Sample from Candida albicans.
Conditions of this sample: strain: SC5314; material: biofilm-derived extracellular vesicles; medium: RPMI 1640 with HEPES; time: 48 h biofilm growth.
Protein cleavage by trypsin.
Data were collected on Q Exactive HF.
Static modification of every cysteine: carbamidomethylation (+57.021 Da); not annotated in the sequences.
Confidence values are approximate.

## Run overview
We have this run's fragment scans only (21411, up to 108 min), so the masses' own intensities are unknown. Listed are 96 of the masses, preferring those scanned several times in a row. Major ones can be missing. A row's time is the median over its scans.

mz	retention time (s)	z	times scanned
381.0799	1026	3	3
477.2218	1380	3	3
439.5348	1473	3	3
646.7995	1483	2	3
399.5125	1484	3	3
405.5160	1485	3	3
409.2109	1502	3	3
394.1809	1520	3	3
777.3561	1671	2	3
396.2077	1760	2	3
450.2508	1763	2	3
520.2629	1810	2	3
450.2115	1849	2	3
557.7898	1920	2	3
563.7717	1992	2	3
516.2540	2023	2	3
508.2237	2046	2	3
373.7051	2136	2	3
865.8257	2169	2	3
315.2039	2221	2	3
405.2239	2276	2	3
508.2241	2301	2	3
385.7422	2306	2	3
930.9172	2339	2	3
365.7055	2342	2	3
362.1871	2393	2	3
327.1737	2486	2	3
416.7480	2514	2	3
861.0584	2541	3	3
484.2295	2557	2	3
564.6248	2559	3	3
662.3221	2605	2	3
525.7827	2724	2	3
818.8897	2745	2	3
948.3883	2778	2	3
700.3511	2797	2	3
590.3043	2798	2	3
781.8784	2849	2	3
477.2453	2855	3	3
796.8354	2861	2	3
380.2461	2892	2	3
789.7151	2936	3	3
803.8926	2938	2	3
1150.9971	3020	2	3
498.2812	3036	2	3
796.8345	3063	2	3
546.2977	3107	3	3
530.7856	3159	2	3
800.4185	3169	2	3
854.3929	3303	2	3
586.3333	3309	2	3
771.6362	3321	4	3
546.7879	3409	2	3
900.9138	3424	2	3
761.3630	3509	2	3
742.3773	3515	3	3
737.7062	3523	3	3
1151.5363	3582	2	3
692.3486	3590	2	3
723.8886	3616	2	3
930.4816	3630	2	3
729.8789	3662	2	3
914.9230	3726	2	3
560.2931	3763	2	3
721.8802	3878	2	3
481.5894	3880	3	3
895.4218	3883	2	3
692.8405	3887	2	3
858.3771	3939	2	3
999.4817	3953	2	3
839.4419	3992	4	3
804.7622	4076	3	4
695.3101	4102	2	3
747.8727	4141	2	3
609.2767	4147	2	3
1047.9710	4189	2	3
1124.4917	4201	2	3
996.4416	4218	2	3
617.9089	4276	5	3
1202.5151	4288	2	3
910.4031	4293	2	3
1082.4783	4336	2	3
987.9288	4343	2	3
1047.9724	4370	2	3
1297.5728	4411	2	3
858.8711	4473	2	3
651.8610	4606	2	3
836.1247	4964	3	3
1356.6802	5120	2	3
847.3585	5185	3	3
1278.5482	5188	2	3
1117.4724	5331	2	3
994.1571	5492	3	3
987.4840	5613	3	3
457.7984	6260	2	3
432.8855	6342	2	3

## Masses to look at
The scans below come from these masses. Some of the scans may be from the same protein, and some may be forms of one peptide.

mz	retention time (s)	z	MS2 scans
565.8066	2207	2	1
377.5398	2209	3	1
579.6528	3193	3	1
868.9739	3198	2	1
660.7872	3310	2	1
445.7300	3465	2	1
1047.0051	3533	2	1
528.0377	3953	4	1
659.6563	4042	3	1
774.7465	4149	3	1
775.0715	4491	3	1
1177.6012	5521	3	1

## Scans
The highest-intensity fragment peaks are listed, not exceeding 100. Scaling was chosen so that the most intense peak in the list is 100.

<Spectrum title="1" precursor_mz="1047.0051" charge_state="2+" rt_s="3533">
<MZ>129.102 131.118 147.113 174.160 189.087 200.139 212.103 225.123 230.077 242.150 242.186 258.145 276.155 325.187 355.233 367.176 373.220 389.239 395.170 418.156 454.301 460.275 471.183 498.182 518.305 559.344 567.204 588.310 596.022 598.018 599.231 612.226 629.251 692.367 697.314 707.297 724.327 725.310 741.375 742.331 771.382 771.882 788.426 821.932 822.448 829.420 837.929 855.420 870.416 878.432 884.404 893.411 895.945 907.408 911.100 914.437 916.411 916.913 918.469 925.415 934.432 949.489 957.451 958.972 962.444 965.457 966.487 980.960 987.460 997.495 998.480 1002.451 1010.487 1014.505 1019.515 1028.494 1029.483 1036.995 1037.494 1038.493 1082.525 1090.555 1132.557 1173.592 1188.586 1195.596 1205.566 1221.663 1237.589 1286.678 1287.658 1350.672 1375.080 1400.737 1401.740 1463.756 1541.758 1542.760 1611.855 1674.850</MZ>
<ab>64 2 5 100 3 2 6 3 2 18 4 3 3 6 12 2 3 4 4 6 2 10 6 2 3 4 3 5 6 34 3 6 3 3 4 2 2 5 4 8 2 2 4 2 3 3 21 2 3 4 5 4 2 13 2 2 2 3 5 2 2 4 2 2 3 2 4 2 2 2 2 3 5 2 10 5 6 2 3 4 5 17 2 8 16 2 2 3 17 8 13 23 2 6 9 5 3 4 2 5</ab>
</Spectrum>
First choice: STDNPNILM(+15.99)ATCAQVALEK as its M+1 isotope (0.99)
Protein: Glutamate decarboxylase (GAD1, A0A1D8PF79)
Peak assignments: {"y1-18": 129.102, "y1": 147.113, "b2": 189.087, "y2-18": 258.145, "y2": 276.155, "internal PNI": 325.187, "y3": 389.239, "b4": 418.156, "y4": 460.275, "b5-17": 498.182, "y5": 559.344, "b6-17": 612.226, "b6": 629.251, "b7-18": 724.327, "b7-17": 725.310, "b7": 742.331, "y15-17^2": 829.420, "y15^2": 837.929, "b8": 855.420, "y8": 918.469, "b9": 1002.451, "parent-64^2": 1014.505, "y9": 1019.515, "parent-18^2": 1037.494, "y10": 1090.555, "y11-64": 1173.592, "y11": 1237.589, "y12-64": 1286.678, "y12": 1350.672, "y13": 1463.756, "y15": 1674.850}

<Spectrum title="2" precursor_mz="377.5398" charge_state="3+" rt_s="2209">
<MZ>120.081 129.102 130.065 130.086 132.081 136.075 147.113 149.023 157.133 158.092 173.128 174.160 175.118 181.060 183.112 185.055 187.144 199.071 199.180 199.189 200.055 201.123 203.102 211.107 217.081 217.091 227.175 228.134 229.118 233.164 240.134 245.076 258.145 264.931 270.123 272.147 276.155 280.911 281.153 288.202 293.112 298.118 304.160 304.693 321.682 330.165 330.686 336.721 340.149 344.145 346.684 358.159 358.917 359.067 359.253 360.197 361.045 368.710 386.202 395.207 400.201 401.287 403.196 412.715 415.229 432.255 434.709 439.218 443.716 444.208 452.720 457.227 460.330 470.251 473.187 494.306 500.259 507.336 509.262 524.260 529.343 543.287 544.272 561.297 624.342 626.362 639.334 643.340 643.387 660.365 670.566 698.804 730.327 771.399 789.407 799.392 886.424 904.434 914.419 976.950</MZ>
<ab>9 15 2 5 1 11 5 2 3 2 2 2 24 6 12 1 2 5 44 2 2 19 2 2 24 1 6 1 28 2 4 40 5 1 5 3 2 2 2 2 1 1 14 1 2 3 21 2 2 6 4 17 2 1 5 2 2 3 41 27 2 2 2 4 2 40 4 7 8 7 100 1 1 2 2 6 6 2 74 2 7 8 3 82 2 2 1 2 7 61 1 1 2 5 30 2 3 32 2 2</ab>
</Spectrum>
First choice: LLDEVEKER (0.99)
Protein: Glutamate decarboxylase (GAD1, A0A1D8PF79)
Peak assignments: {"y1-17": 158.092, "y1": 175.118, "a2": 199.180, "internal LD-28": 201.123, "internal DE-28": 217.081, "b2": 227.175, "internal LD": 229.118, "internal EK-18": 240.134, "internal DE": 245.076, "internal EK": 258.145, "y4-18^2": 272.147, "y4^2": 281.153, "y2": 304.160, "y5-18^2": 321.682, "y5^2": 330.686, "internal LDE-18": 340.149, "internal DEV": 344.145, "internal LDE": 358.159, "y6-18^2": 386.202, "y6^2": 395.207, "y3-17": 415.229, "y3": 432.255, "y7-18^2": 443.716, "y7-17^2": 444.208, "y7^2": 452.720, "internal LDEV": 457.227, "internal DEVE": 473.187, "y8-18^2": 500.259, "y8^2": 509.262, "y4-18": 543.287, "y4-17": 544.272, "y4": 561.297, "y5-17": 643.340, "y5": 660.365, "y6-18": 771.399, "y6": 789.407, "y7-18": 886.424, "y7": 904.434}

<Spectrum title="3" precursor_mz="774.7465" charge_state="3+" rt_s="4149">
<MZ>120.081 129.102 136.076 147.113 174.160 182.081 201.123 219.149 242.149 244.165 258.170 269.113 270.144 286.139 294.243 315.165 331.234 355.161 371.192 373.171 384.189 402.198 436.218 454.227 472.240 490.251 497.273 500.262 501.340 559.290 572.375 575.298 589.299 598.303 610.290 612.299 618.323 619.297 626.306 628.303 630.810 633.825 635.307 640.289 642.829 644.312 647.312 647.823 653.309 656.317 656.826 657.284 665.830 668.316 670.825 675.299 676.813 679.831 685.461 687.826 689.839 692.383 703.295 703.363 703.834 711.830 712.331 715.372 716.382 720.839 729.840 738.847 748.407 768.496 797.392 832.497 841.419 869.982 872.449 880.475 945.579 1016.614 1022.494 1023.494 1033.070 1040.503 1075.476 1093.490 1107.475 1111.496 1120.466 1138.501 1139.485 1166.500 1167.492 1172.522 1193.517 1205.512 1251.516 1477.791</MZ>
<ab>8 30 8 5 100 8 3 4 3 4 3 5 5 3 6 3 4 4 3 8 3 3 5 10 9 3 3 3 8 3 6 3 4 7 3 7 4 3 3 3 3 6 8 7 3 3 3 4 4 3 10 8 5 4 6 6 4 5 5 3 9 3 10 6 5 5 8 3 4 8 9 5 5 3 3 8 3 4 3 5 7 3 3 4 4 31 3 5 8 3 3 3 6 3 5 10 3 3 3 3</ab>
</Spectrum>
First choice: VTNSIGTATTGSSEAIM(+15.99)LAGLALK (0.90)
Protein: Glutamate decarboxylase (GAD1, A0A1D8PF79)
Peak assignments: {"y1-18": 129.102, "y1": 147.113, "b2": 201.123, "b3": 315.165, "y3": 331.234, "b4-18": 384.189, "b4": 402.198, "b5-18": 497.273, "y5": 501.340, "y6": 572.375, "b7-17": 656.317, "y7": 685.461, "y8-64": 768.496, "y8": 832.497, "y9": 945.579, "y10": 1016.614, "y15": 1477.791}

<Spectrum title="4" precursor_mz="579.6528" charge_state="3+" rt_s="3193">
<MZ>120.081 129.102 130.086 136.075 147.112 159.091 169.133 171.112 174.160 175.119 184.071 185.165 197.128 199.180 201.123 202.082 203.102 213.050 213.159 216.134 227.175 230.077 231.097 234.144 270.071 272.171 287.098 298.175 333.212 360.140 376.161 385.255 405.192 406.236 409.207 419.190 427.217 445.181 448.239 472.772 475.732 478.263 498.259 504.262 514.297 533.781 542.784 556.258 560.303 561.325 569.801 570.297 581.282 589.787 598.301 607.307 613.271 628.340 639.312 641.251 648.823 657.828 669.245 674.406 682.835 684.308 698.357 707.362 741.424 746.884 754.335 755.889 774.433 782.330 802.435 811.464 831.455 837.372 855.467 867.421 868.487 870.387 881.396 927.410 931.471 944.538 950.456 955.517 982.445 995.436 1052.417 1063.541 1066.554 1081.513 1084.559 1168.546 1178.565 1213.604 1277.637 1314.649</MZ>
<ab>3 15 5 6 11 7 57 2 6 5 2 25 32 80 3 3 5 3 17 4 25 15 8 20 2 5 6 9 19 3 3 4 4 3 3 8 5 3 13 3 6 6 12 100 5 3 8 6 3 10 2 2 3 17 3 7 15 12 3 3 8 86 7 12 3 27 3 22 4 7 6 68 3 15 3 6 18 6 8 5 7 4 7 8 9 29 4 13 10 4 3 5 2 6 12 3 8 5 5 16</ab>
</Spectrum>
First choice: LIPVTEESGHLIDVSK (0.99)
Protein: Glutamate decarboxylase (GAD1, A0A1D8PF79)
Peak assignments: {"y1-18": 129.102, "y1-17": 130.086, "y1": 147.112, "internal PV-28": 169.133, "internal PV": 197.128, "a2": 199.180, "internal VT": 201.123, "internal TE-28": 203.102, "y2-18": 216.134, "b2": 227.175, "internal TE": 231.097, "y2": 234.144, "internal PVT": 298.175, "y3": 333.212, "internal TEE": 360.140, "y7^2": 406.236, "internal PVTE": 427.217, "y4": 448.239, "y9^2": 478.263, "y14^3": 504.262, "y10-18^2": 533.781, "y10^2": 542.784, "internal PVTEE": 556.258, "y5": 561.325, "y11-18^2": 598.301, "y11^2": 607.307, "y12-18^2": 648.823, "y12^2": 657.828, "y6": 674.406, "y13-18^2": 698.357, "y13^2": 707.362, "y14-18^2": 746.884, "y14^2": 755.889, "y7": 811.464, "y8": 868.487, "y9": 955.517, "b10": 1063.541, "y10-18": 1066.554, "y10": 1084.559, "y11": 1213.604, "y12": 1314.649}

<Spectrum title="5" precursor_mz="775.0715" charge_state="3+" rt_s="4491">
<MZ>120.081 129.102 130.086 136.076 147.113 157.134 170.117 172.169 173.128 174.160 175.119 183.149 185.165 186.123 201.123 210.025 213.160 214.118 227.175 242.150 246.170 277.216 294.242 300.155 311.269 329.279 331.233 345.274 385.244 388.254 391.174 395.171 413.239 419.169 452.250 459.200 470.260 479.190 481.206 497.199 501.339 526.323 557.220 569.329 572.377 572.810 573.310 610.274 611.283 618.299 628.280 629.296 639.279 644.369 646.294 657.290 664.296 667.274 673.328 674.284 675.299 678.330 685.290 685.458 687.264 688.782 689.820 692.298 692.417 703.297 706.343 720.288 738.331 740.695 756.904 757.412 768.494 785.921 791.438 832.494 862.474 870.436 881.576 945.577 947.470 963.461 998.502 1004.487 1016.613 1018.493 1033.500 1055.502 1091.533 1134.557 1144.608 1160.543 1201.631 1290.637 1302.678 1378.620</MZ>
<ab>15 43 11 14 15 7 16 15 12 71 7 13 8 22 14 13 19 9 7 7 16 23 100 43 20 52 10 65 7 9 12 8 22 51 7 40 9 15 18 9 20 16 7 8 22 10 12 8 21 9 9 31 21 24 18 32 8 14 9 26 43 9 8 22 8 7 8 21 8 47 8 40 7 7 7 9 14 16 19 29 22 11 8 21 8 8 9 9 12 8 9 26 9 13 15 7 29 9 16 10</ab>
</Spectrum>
Compared with scan 3, this peptide measures about 0.97 Da heavier. Shared peaks include that scan's y1, y3, y5, y6, y7, y8, y9 and y10.
First choice: VTN(+0.98)SIGTATTGSSEAIM(+15.99)LAGLALK (0.80); else another sequence or form (0.20)
Protein: Glutamate decarboxylase (GAD1, A0A1D8PF79), if the peptide is right
Peak assignments: {"y1-18": 129.102, "y1-17": 130.086, "y1": 147.113, "a2": 173.128, "b2": 201.123, "y3": 331.233, "y5": 501.339, "y6": 572.377, "y7": 685.458, "y8-64": 768.494, "y8": 832.494, "y9-64": 881.576, "y9": 945.577, "b10": 947.470, "b11": 1004.487, "y10": 1016.613, "b13-18": 1160.543, "b15": 1378.620}

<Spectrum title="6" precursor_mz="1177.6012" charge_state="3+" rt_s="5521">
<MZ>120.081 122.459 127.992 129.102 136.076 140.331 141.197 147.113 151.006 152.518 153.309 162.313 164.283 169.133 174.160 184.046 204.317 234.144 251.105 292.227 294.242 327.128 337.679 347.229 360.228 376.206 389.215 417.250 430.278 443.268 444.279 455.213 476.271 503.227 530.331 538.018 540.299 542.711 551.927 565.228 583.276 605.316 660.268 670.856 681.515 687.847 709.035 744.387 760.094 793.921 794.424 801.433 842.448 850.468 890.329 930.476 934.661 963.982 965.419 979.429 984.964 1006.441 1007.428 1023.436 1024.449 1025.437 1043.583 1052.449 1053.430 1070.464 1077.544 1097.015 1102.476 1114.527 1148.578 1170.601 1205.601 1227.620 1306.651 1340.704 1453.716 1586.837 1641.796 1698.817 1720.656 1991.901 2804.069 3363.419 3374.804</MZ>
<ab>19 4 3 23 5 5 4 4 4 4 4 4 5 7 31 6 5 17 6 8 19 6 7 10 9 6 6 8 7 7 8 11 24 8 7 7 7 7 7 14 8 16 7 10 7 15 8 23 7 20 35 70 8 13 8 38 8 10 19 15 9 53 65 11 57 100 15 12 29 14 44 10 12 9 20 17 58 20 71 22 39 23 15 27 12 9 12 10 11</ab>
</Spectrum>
First choice: IKENIDENTIGIFVIMGSTFTGAFEPVEEISK as its M+2 isotope (0.99)
Protein: Glutamate decarboxylase (GAD1, A0A1D8PF79)
Peak assignments: {"imm(F)": 120.081, "y1-18": 129.102, "y1": 147.113, "y2": 234.144, "y3": 347.229, "internal IFV": 360.228, "internal GIFV": 417.250, "internal EPVE": 455.213, "y4": 476.271, "y5": 605.316, "b12^2": 670.856, "b13^2": 744.387, "b14^2": 793.921, "b14^2 13C": 794.424, "y7": 801.433, "b15^2": 850.468, "y8": 930.476, "y9": 1077.544, "y10": 1148.578, "b10": 1170.601, "y11": 1205.601, "b11": 1227.620, "y12": 1306.651, "b12": 1340.704, "y13": 1453.716, "b14": 1586.837, "y15": 1641.796, "y16": 1698.817}

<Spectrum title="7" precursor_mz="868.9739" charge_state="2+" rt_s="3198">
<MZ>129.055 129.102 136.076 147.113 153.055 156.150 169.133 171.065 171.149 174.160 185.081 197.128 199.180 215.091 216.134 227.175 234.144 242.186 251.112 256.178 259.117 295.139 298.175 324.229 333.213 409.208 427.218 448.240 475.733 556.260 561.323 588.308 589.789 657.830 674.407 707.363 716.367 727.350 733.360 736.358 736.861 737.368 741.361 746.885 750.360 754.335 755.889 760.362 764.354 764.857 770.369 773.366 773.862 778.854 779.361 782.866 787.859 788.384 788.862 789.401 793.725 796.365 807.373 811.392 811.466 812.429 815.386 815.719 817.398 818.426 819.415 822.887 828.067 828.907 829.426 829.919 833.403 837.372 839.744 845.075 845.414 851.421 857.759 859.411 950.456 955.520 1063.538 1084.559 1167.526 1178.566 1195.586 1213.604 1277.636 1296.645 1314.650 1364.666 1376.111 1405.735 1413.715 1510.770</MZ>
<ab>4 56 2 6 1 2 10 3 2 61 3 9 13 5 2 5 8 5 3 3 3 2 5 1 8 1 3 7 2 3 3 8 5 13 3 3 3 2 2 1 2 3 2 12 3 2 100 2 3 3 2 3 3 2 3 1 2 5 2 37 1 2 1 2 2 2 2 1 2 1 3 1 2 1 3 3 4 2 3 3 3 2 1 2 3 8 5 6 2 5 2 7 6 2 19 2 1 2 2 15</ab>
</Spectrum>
Same neutral mass as scan 4, in a different charge state and at about the same time. Recurring here: that scan's y7, y9, y10, y11, y12, y12^2, y13^2 and y14^2.
First choice: LIPVTEESGHLIDVSK (0.99)
Protein: Glutamate decarboxylase (GAD1, A0A1D8PF79)
Peak assignments: {"y1-18": 129.102, "y1": 147.113, "internal PV-28": 169.133, "internal PV": 197.128, "a2": 199.180, "y2-18": 216.134, "b2": 227.175, "y2": 234.144, "internal PVT": 298.175, "b3": 324.229, "y3": 333.213, "internal PVTE": 427.218, "y4": 448.240, "internal PVTEE": 556.260, "y5": 561.323, "y12^2": 657.830, "y6": 674.407, "y13^2": 707.363, "y14-18^2": 746.885, "y14^2": 755.889, "y7": 811.466, "y15^2": 812.429, "y9": 955.520, "b10": 1063.538, "y10": 1084.559, "y11-18": 1195.586, "y11": 1213.604, "y12-18": 1296.645, "y12": 1314.650, "y13": 1413.715, "y14": 1510.770}

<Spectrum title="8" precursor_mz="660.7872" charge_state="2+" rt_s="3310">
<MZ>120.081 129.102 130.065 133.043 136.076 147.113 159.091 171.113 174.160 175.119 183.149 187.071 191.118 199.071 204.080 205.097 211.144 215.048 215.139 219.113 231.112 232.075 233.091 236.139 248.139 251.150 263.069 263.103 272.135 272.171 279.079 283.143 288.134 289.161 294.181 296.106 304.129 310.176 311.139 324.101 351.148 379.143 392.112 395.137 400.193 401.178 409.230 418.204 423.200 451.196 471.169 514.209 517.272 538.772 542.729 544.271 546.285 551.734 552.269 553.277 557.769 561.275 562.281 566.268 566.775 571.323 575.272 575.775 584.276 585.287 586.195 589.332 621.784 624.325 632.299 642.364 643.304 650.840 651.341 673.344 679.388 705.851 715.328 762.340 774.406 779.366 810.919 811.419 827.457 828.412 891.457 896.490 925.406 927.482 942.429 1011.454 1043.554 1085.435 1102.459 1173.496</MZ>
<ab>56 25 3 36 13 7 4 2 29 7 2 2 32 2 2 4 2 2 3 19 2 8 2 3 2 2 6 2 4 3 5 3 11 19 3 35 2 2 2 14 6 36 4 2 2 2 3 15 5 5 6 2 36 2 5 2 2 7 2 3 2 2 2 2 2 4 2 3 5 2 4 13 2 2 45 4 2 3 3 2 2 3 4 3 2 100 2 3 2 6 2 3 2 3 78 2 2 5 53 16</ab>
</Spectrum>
First choice: FACYFDVENR (0.99)
Protein: Glutamate decarboxylase (GAD1, A0A1D8PF79)
Peak assignments: {"imm(F)": 120.081, "imm(C(cam))": 133.043, "imm(Y)": 136.076, "y1": 175.119, "a2": 191.118, "internal AC-28": 204.080, "b2": 219.113, "internal AC": 232.075, "internal FD": 263.103, "y2-17": 272.135, "internal YF-28": 283.143, "y2": 289.161, "internal CY-28": 296.106, "internal YF": 311.139, "internal CY": 324.101, "a3": 351.148, "b3": 379.143, "internal ACY": 395.137, "y3-18": 400.193, "y3-17": 401.178, "y3": 418.204, "internal CYF": 471.169, "y4": 517.272, "y8-18^2": 542.729, "y8^2": 551.734, "internal CYFD": 586.195, "y5": 632.299, "y6-17": 762.340, "y6": 779.366, "y7-17": 925.406, "y7": 942.429, "y8-17": 1085.435, "y8": 1102.459, "y9": 1173.496}

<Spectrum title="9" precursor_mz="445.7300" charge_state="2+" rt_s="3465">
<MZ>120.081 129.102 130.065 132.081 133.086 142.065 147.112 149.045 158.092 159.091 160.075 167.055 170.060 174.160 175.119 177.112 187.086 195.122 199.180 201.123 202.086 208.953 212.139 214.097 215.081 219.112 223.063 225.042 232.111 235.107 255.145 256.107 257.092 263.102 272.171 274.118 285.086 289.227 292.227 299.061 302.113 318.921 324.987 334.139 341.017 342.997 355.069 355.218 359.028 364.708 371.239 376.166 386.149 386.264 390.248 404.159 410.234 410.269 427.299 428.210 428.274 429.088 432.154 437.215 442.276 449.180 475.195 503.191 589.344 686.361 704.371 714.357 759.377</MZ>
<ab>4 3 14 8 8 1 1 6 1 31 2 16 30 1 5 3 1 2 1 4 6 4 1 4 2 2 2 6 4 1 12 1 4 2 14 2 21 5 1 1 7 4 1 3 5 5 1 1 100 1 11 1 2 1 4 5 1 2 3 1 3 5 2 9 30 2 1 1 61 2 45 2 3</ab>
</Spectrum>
First choice: WDFAVPR (0.99)
Protein: Glutamate decarboxylase (GAD1, A0A1D8PF79)
Peak assignments: {"imm(F)": 120.081, "y1-17": 158.092, "imm(W)": 159.091, "y1": 175.119, "internal FA": 219.112, "internal DF-28": 235.107, "y2-17": 255.145, "internal DF": 263.102, "y2": 272.171, "a2": 274.118, "b2": 302.113, "internal DFA": 334.139, "y3": 371.239, "parent-17^2": 437.215, "y4": 442.276, "b3": 449.180, "y5": 589.344, "y6-18": 686.361, "y6": 704.371}

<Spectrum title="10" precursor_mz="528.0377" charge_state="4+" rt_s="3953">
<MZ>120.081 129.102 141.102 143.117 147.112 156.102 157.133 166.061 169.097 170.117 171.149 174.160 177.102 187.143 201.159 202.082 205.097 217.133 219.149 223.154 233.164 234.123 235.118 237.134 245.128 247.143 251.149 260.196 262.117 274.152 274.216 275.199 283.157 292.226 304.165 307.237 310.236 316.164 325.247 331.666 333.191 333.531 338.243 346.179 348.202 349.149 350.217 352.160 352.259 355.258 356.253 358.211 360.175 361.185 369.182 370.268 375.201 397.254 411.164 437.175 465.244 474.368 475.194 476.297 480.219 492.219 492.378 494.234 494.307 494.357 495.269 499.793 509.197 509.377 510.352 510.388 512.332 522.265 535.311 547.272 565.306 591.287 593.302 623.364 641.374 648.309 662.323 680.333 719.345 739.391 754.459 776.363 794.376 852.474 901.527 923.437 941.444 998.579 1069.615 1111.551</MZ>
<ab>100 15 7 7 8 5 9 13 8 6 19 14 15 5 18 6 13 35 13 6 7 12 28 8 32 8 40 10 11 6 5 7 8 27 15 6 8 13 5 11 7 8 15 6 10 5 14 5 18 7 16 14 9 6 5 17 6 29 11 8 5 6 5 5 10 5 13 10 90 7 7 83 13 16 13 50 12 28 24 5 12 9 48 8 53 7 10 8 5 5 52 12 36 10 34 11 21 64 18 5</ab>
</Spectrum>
First choice: IHVDGASGGFVAPFIFPHLK (0.99)
Protein: Glutamate decarboxylase (GAD1, A0A1D8PF79)
Peak assignments: {"imm(F)": 120.081, "y1-18": 129.102, "internal AP-28": 141.102, "y1": 147.112, "internal AP": 169.097, "internal GF-28": 177.102, "internal SGG": 202.082, "internal GF": 205.097, "internal PF-28": 217.133, "internal FV-28": 219.149, "a2": 223.154, "internal PH": 235.118, "internal HV": 237.134, "internal PF": 245.128, "internal FV": 247.143, "b2": 251.149, "y2": 260.196, "internal GGF": 262.117, "internal GFV": 304.165, "internal APF": 316.164, "b7-18^2": 331.666, "y8^3": 333.531, "internal PHL": 348.202, "internal SGGF": 349.149, "b3": 350.217, "internal HVD": 352.160, "internal PFI": 358.211, "b8-18^2": 360.175, "internal GGFV": 361.185, "b8^2": 369.182, "internal GFVA": 375.201, "y3": 397.254, "b4": 465.244, "y4-18": 476.297, "y4": 494.307, "internal IFPH": 495.269, "y8^2": 499.793, "b5": 522.265, "y9^2": 535.311, "b12-18^2": 547.272, "a6": 565.306, "b6": 593.302, "y5": 641.374, "b7-18": 662.323, "b7": 680.333, "b8-18": 719.345, "internal PFIFPH": 739.391, "y6": 754.459, "b9-18": 776.363, "b9": 794.376, "y7": 901.527, "b10-18": 923.437, "b10": 941.444, "y8": 998.579, "y9": 1069.615, "b12": 1111.551}

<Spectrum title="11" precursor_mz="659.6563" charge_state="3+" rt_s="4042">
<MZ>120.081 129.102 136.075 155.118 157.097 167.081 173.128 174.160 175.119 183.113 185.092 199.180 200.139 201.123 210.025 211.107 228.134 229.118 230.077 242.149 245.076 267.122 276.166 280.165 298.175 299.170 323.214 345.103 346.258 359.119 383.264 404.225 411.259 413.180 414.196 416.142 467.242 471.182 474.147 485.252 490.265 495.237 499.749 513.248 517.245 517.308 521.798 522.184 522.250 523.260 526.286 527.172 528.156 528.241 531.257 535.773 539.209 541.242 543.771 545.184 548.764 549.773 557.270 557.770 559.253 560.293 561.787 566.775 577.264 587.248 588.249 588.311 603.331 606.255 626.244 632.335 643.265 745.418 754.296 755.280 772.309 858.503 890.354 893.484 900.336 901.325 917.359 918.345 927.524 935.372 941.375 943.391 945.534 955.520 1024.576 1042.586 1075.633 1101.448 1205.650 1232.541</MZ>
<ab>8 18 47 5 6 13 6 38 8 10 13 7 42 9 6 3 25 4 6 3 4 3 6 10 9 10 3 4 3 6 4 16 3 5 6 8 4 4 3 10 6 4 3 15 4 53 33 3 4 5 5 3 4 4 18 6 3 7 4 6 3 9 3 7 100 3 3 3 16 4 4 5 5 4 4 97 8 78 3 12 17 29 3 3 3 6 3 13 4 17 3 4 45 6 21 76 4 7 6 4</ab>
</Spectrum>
First choice: NLADNDEYPSLIDIQTR (0.99)
Protein: Glutamate decarboxylase (GAD1, A0A1D8PF79)
Peak assignments: {"imm(Y)": 136.075, "internal PS-28": 157.097, "internal PS-18": 167.081, "internal SL-28": 173.128, "y1": 175.119, "internal SL-18": 183.113, "internal PS": 185.092, "a2": 200.139, "internal SL": 201.123, "b2-17": 211.107, "b2": 228.134, "internal ID": 229.118, "internal DN": 230.077, "internal IQ": 242.149, "internal DE": 245.076, "y2": 276.166, "internal PSL-18": 280.165, "internal PSL": 298.175, "b3": 299.170, "internal DND": 345.103, "internal NDE": 359.119, "y3": 404.225, "internal PSLI": 411.259, "b4": 414.196, "internal ADND": 416.142, "internal DNDE": 474.147, "y4": 517.308, "y9^2": 521.798, "internal NDEY": 522.184, "internal PSLID": 526.286, "b5": 528.241, "y10^2": 603.331, "b6-17": 626.244, "y5": 632.335, "b6": 643.265, "y6": 745.418, "b7-18": 754.296, "b7-17": 755.280, "b7": 772.309, "y7": 858.503, "b8-18": 917.359, "b8-17": 918.345, "y8-18": 927.524, "b8": 935.372, "y8": 945.534, "y9-18": 1024.576, "y9": 1042.586, "b10-18": 1101.448, "y10": 1205.650, "b11": 1232.541}

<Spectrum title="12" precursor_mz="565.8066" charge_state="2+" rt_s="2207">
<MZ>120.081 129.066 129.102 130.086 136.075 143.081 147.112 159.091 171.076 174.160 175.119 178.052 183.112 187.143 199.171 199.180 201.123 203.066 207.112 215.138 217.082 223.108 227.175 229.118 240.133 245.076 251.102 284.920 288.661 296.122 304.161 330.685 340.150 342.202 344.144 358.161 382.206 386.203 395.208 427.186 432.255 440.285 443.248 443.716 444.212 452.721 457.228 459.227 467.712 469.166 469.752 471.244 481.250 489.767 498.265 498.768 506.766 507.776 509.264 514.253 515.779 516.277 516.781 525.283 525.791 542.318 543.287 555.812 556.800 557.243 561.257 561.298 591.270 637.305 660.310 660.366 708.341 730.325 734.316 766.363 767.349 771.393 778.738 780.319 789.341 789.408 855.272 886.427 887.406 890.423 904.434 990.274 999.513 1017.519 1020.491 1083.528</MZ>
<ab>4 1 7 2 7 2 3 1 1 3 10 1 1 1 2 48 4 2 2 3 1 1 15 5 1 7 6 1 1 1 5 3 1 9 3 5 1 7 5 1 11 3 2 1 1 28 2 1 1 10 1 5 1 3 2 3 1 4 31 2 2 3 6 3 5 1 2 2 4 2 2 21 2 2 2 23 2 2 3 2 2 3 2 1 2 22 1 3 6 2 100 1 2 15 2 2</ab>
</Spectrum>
Same neutral mass as scan 2, in a different charge state and at about the same time. Recurring here: that scan's y4, y5, y5^2, y6, y6^2, y7, y7^2 and y8^2.
First choice: LLDEVEKER (0.99)
Protein: Glutamate decarboxylase (GAD1, A0A1D8PF79)
Peak assignments: {"y1": 175.119, "a2": 199.180, "internal LD-28": 201.123, "internal DE-28": 217.082, "b2": 227.175, "internal LD": 229.118, "internal DE": 245.076, "y2": 304.161, "y5^2": 330.685, "internal LDE-18": 340.150, "b3": 342.202, "internal DEV": 344.144, "internal LDE": 358.161, "y6-18^2": 386.203, "y6^2": 395.208, "y3": 432.255, "a4": 443.248, "y7-18^2": 443.716, "y7-17^2": 444.212, "y7^2": 452.721, "internal LDEV": 457.228, "b4": 471.244, "y8^2": 509.264, "y4-18": 543.287, "parent-18^2": 556.800, "y4": 561.298, "y5": 660.366, "y6-18": 771.393, "y6": 789.408, "y7-18": 886.427, "y7-17": 887.406, "y7": 904.434, "y8-18": 999.513, "y8": 1017.519}

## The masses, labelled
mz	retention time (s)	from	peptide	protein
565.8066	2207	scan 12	LLDEVEKER	GAD1
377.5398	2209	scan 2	LLDEVEKER	GAD1
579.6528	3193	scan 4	LIPVTEESGHLIDVSK	GAD1
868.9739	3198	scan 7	LIPVTEESGHLIDVSK	GAD1
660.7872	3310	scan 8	FACYFDVENR	GAD1
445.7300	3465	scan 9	WDFAVPR	GAD1
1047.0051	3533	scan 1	STDNPNILM(+15.99)ATCAQVALEK as its M+1 isotope	GAD1
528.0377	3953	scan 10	IHVDGASGGFVAPFIFPHLK	GAD1
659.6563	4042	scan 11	NLADNDEYPSLIDIQTR	GAD1
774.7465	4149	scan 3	VTNSIGTATTGSSEAIM(+15.99)LAGLALK	GAD1
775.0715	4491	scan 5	VTN(+0.98)SIGTATTGSSEAIM(+15.99)LAGLALK (uncertain)	GAD1, if the peptide is right
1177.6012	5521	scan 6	IKENIDENTIGIFVIMGSTFTGAFEPVEEISK as its M+2 isotope	GAD1

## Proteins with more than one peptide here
- Scans 1, 2, 3, 4, 6, 7, 8, 9, 10, 11 and 12: 9 peptides of Glutamate decarboxylase (GAD1, A0A1D8PF79). These scans cover residues 96-112, 135-158, 171-256 and 262-288 of its 568 residues. Scan 5 may belong here too.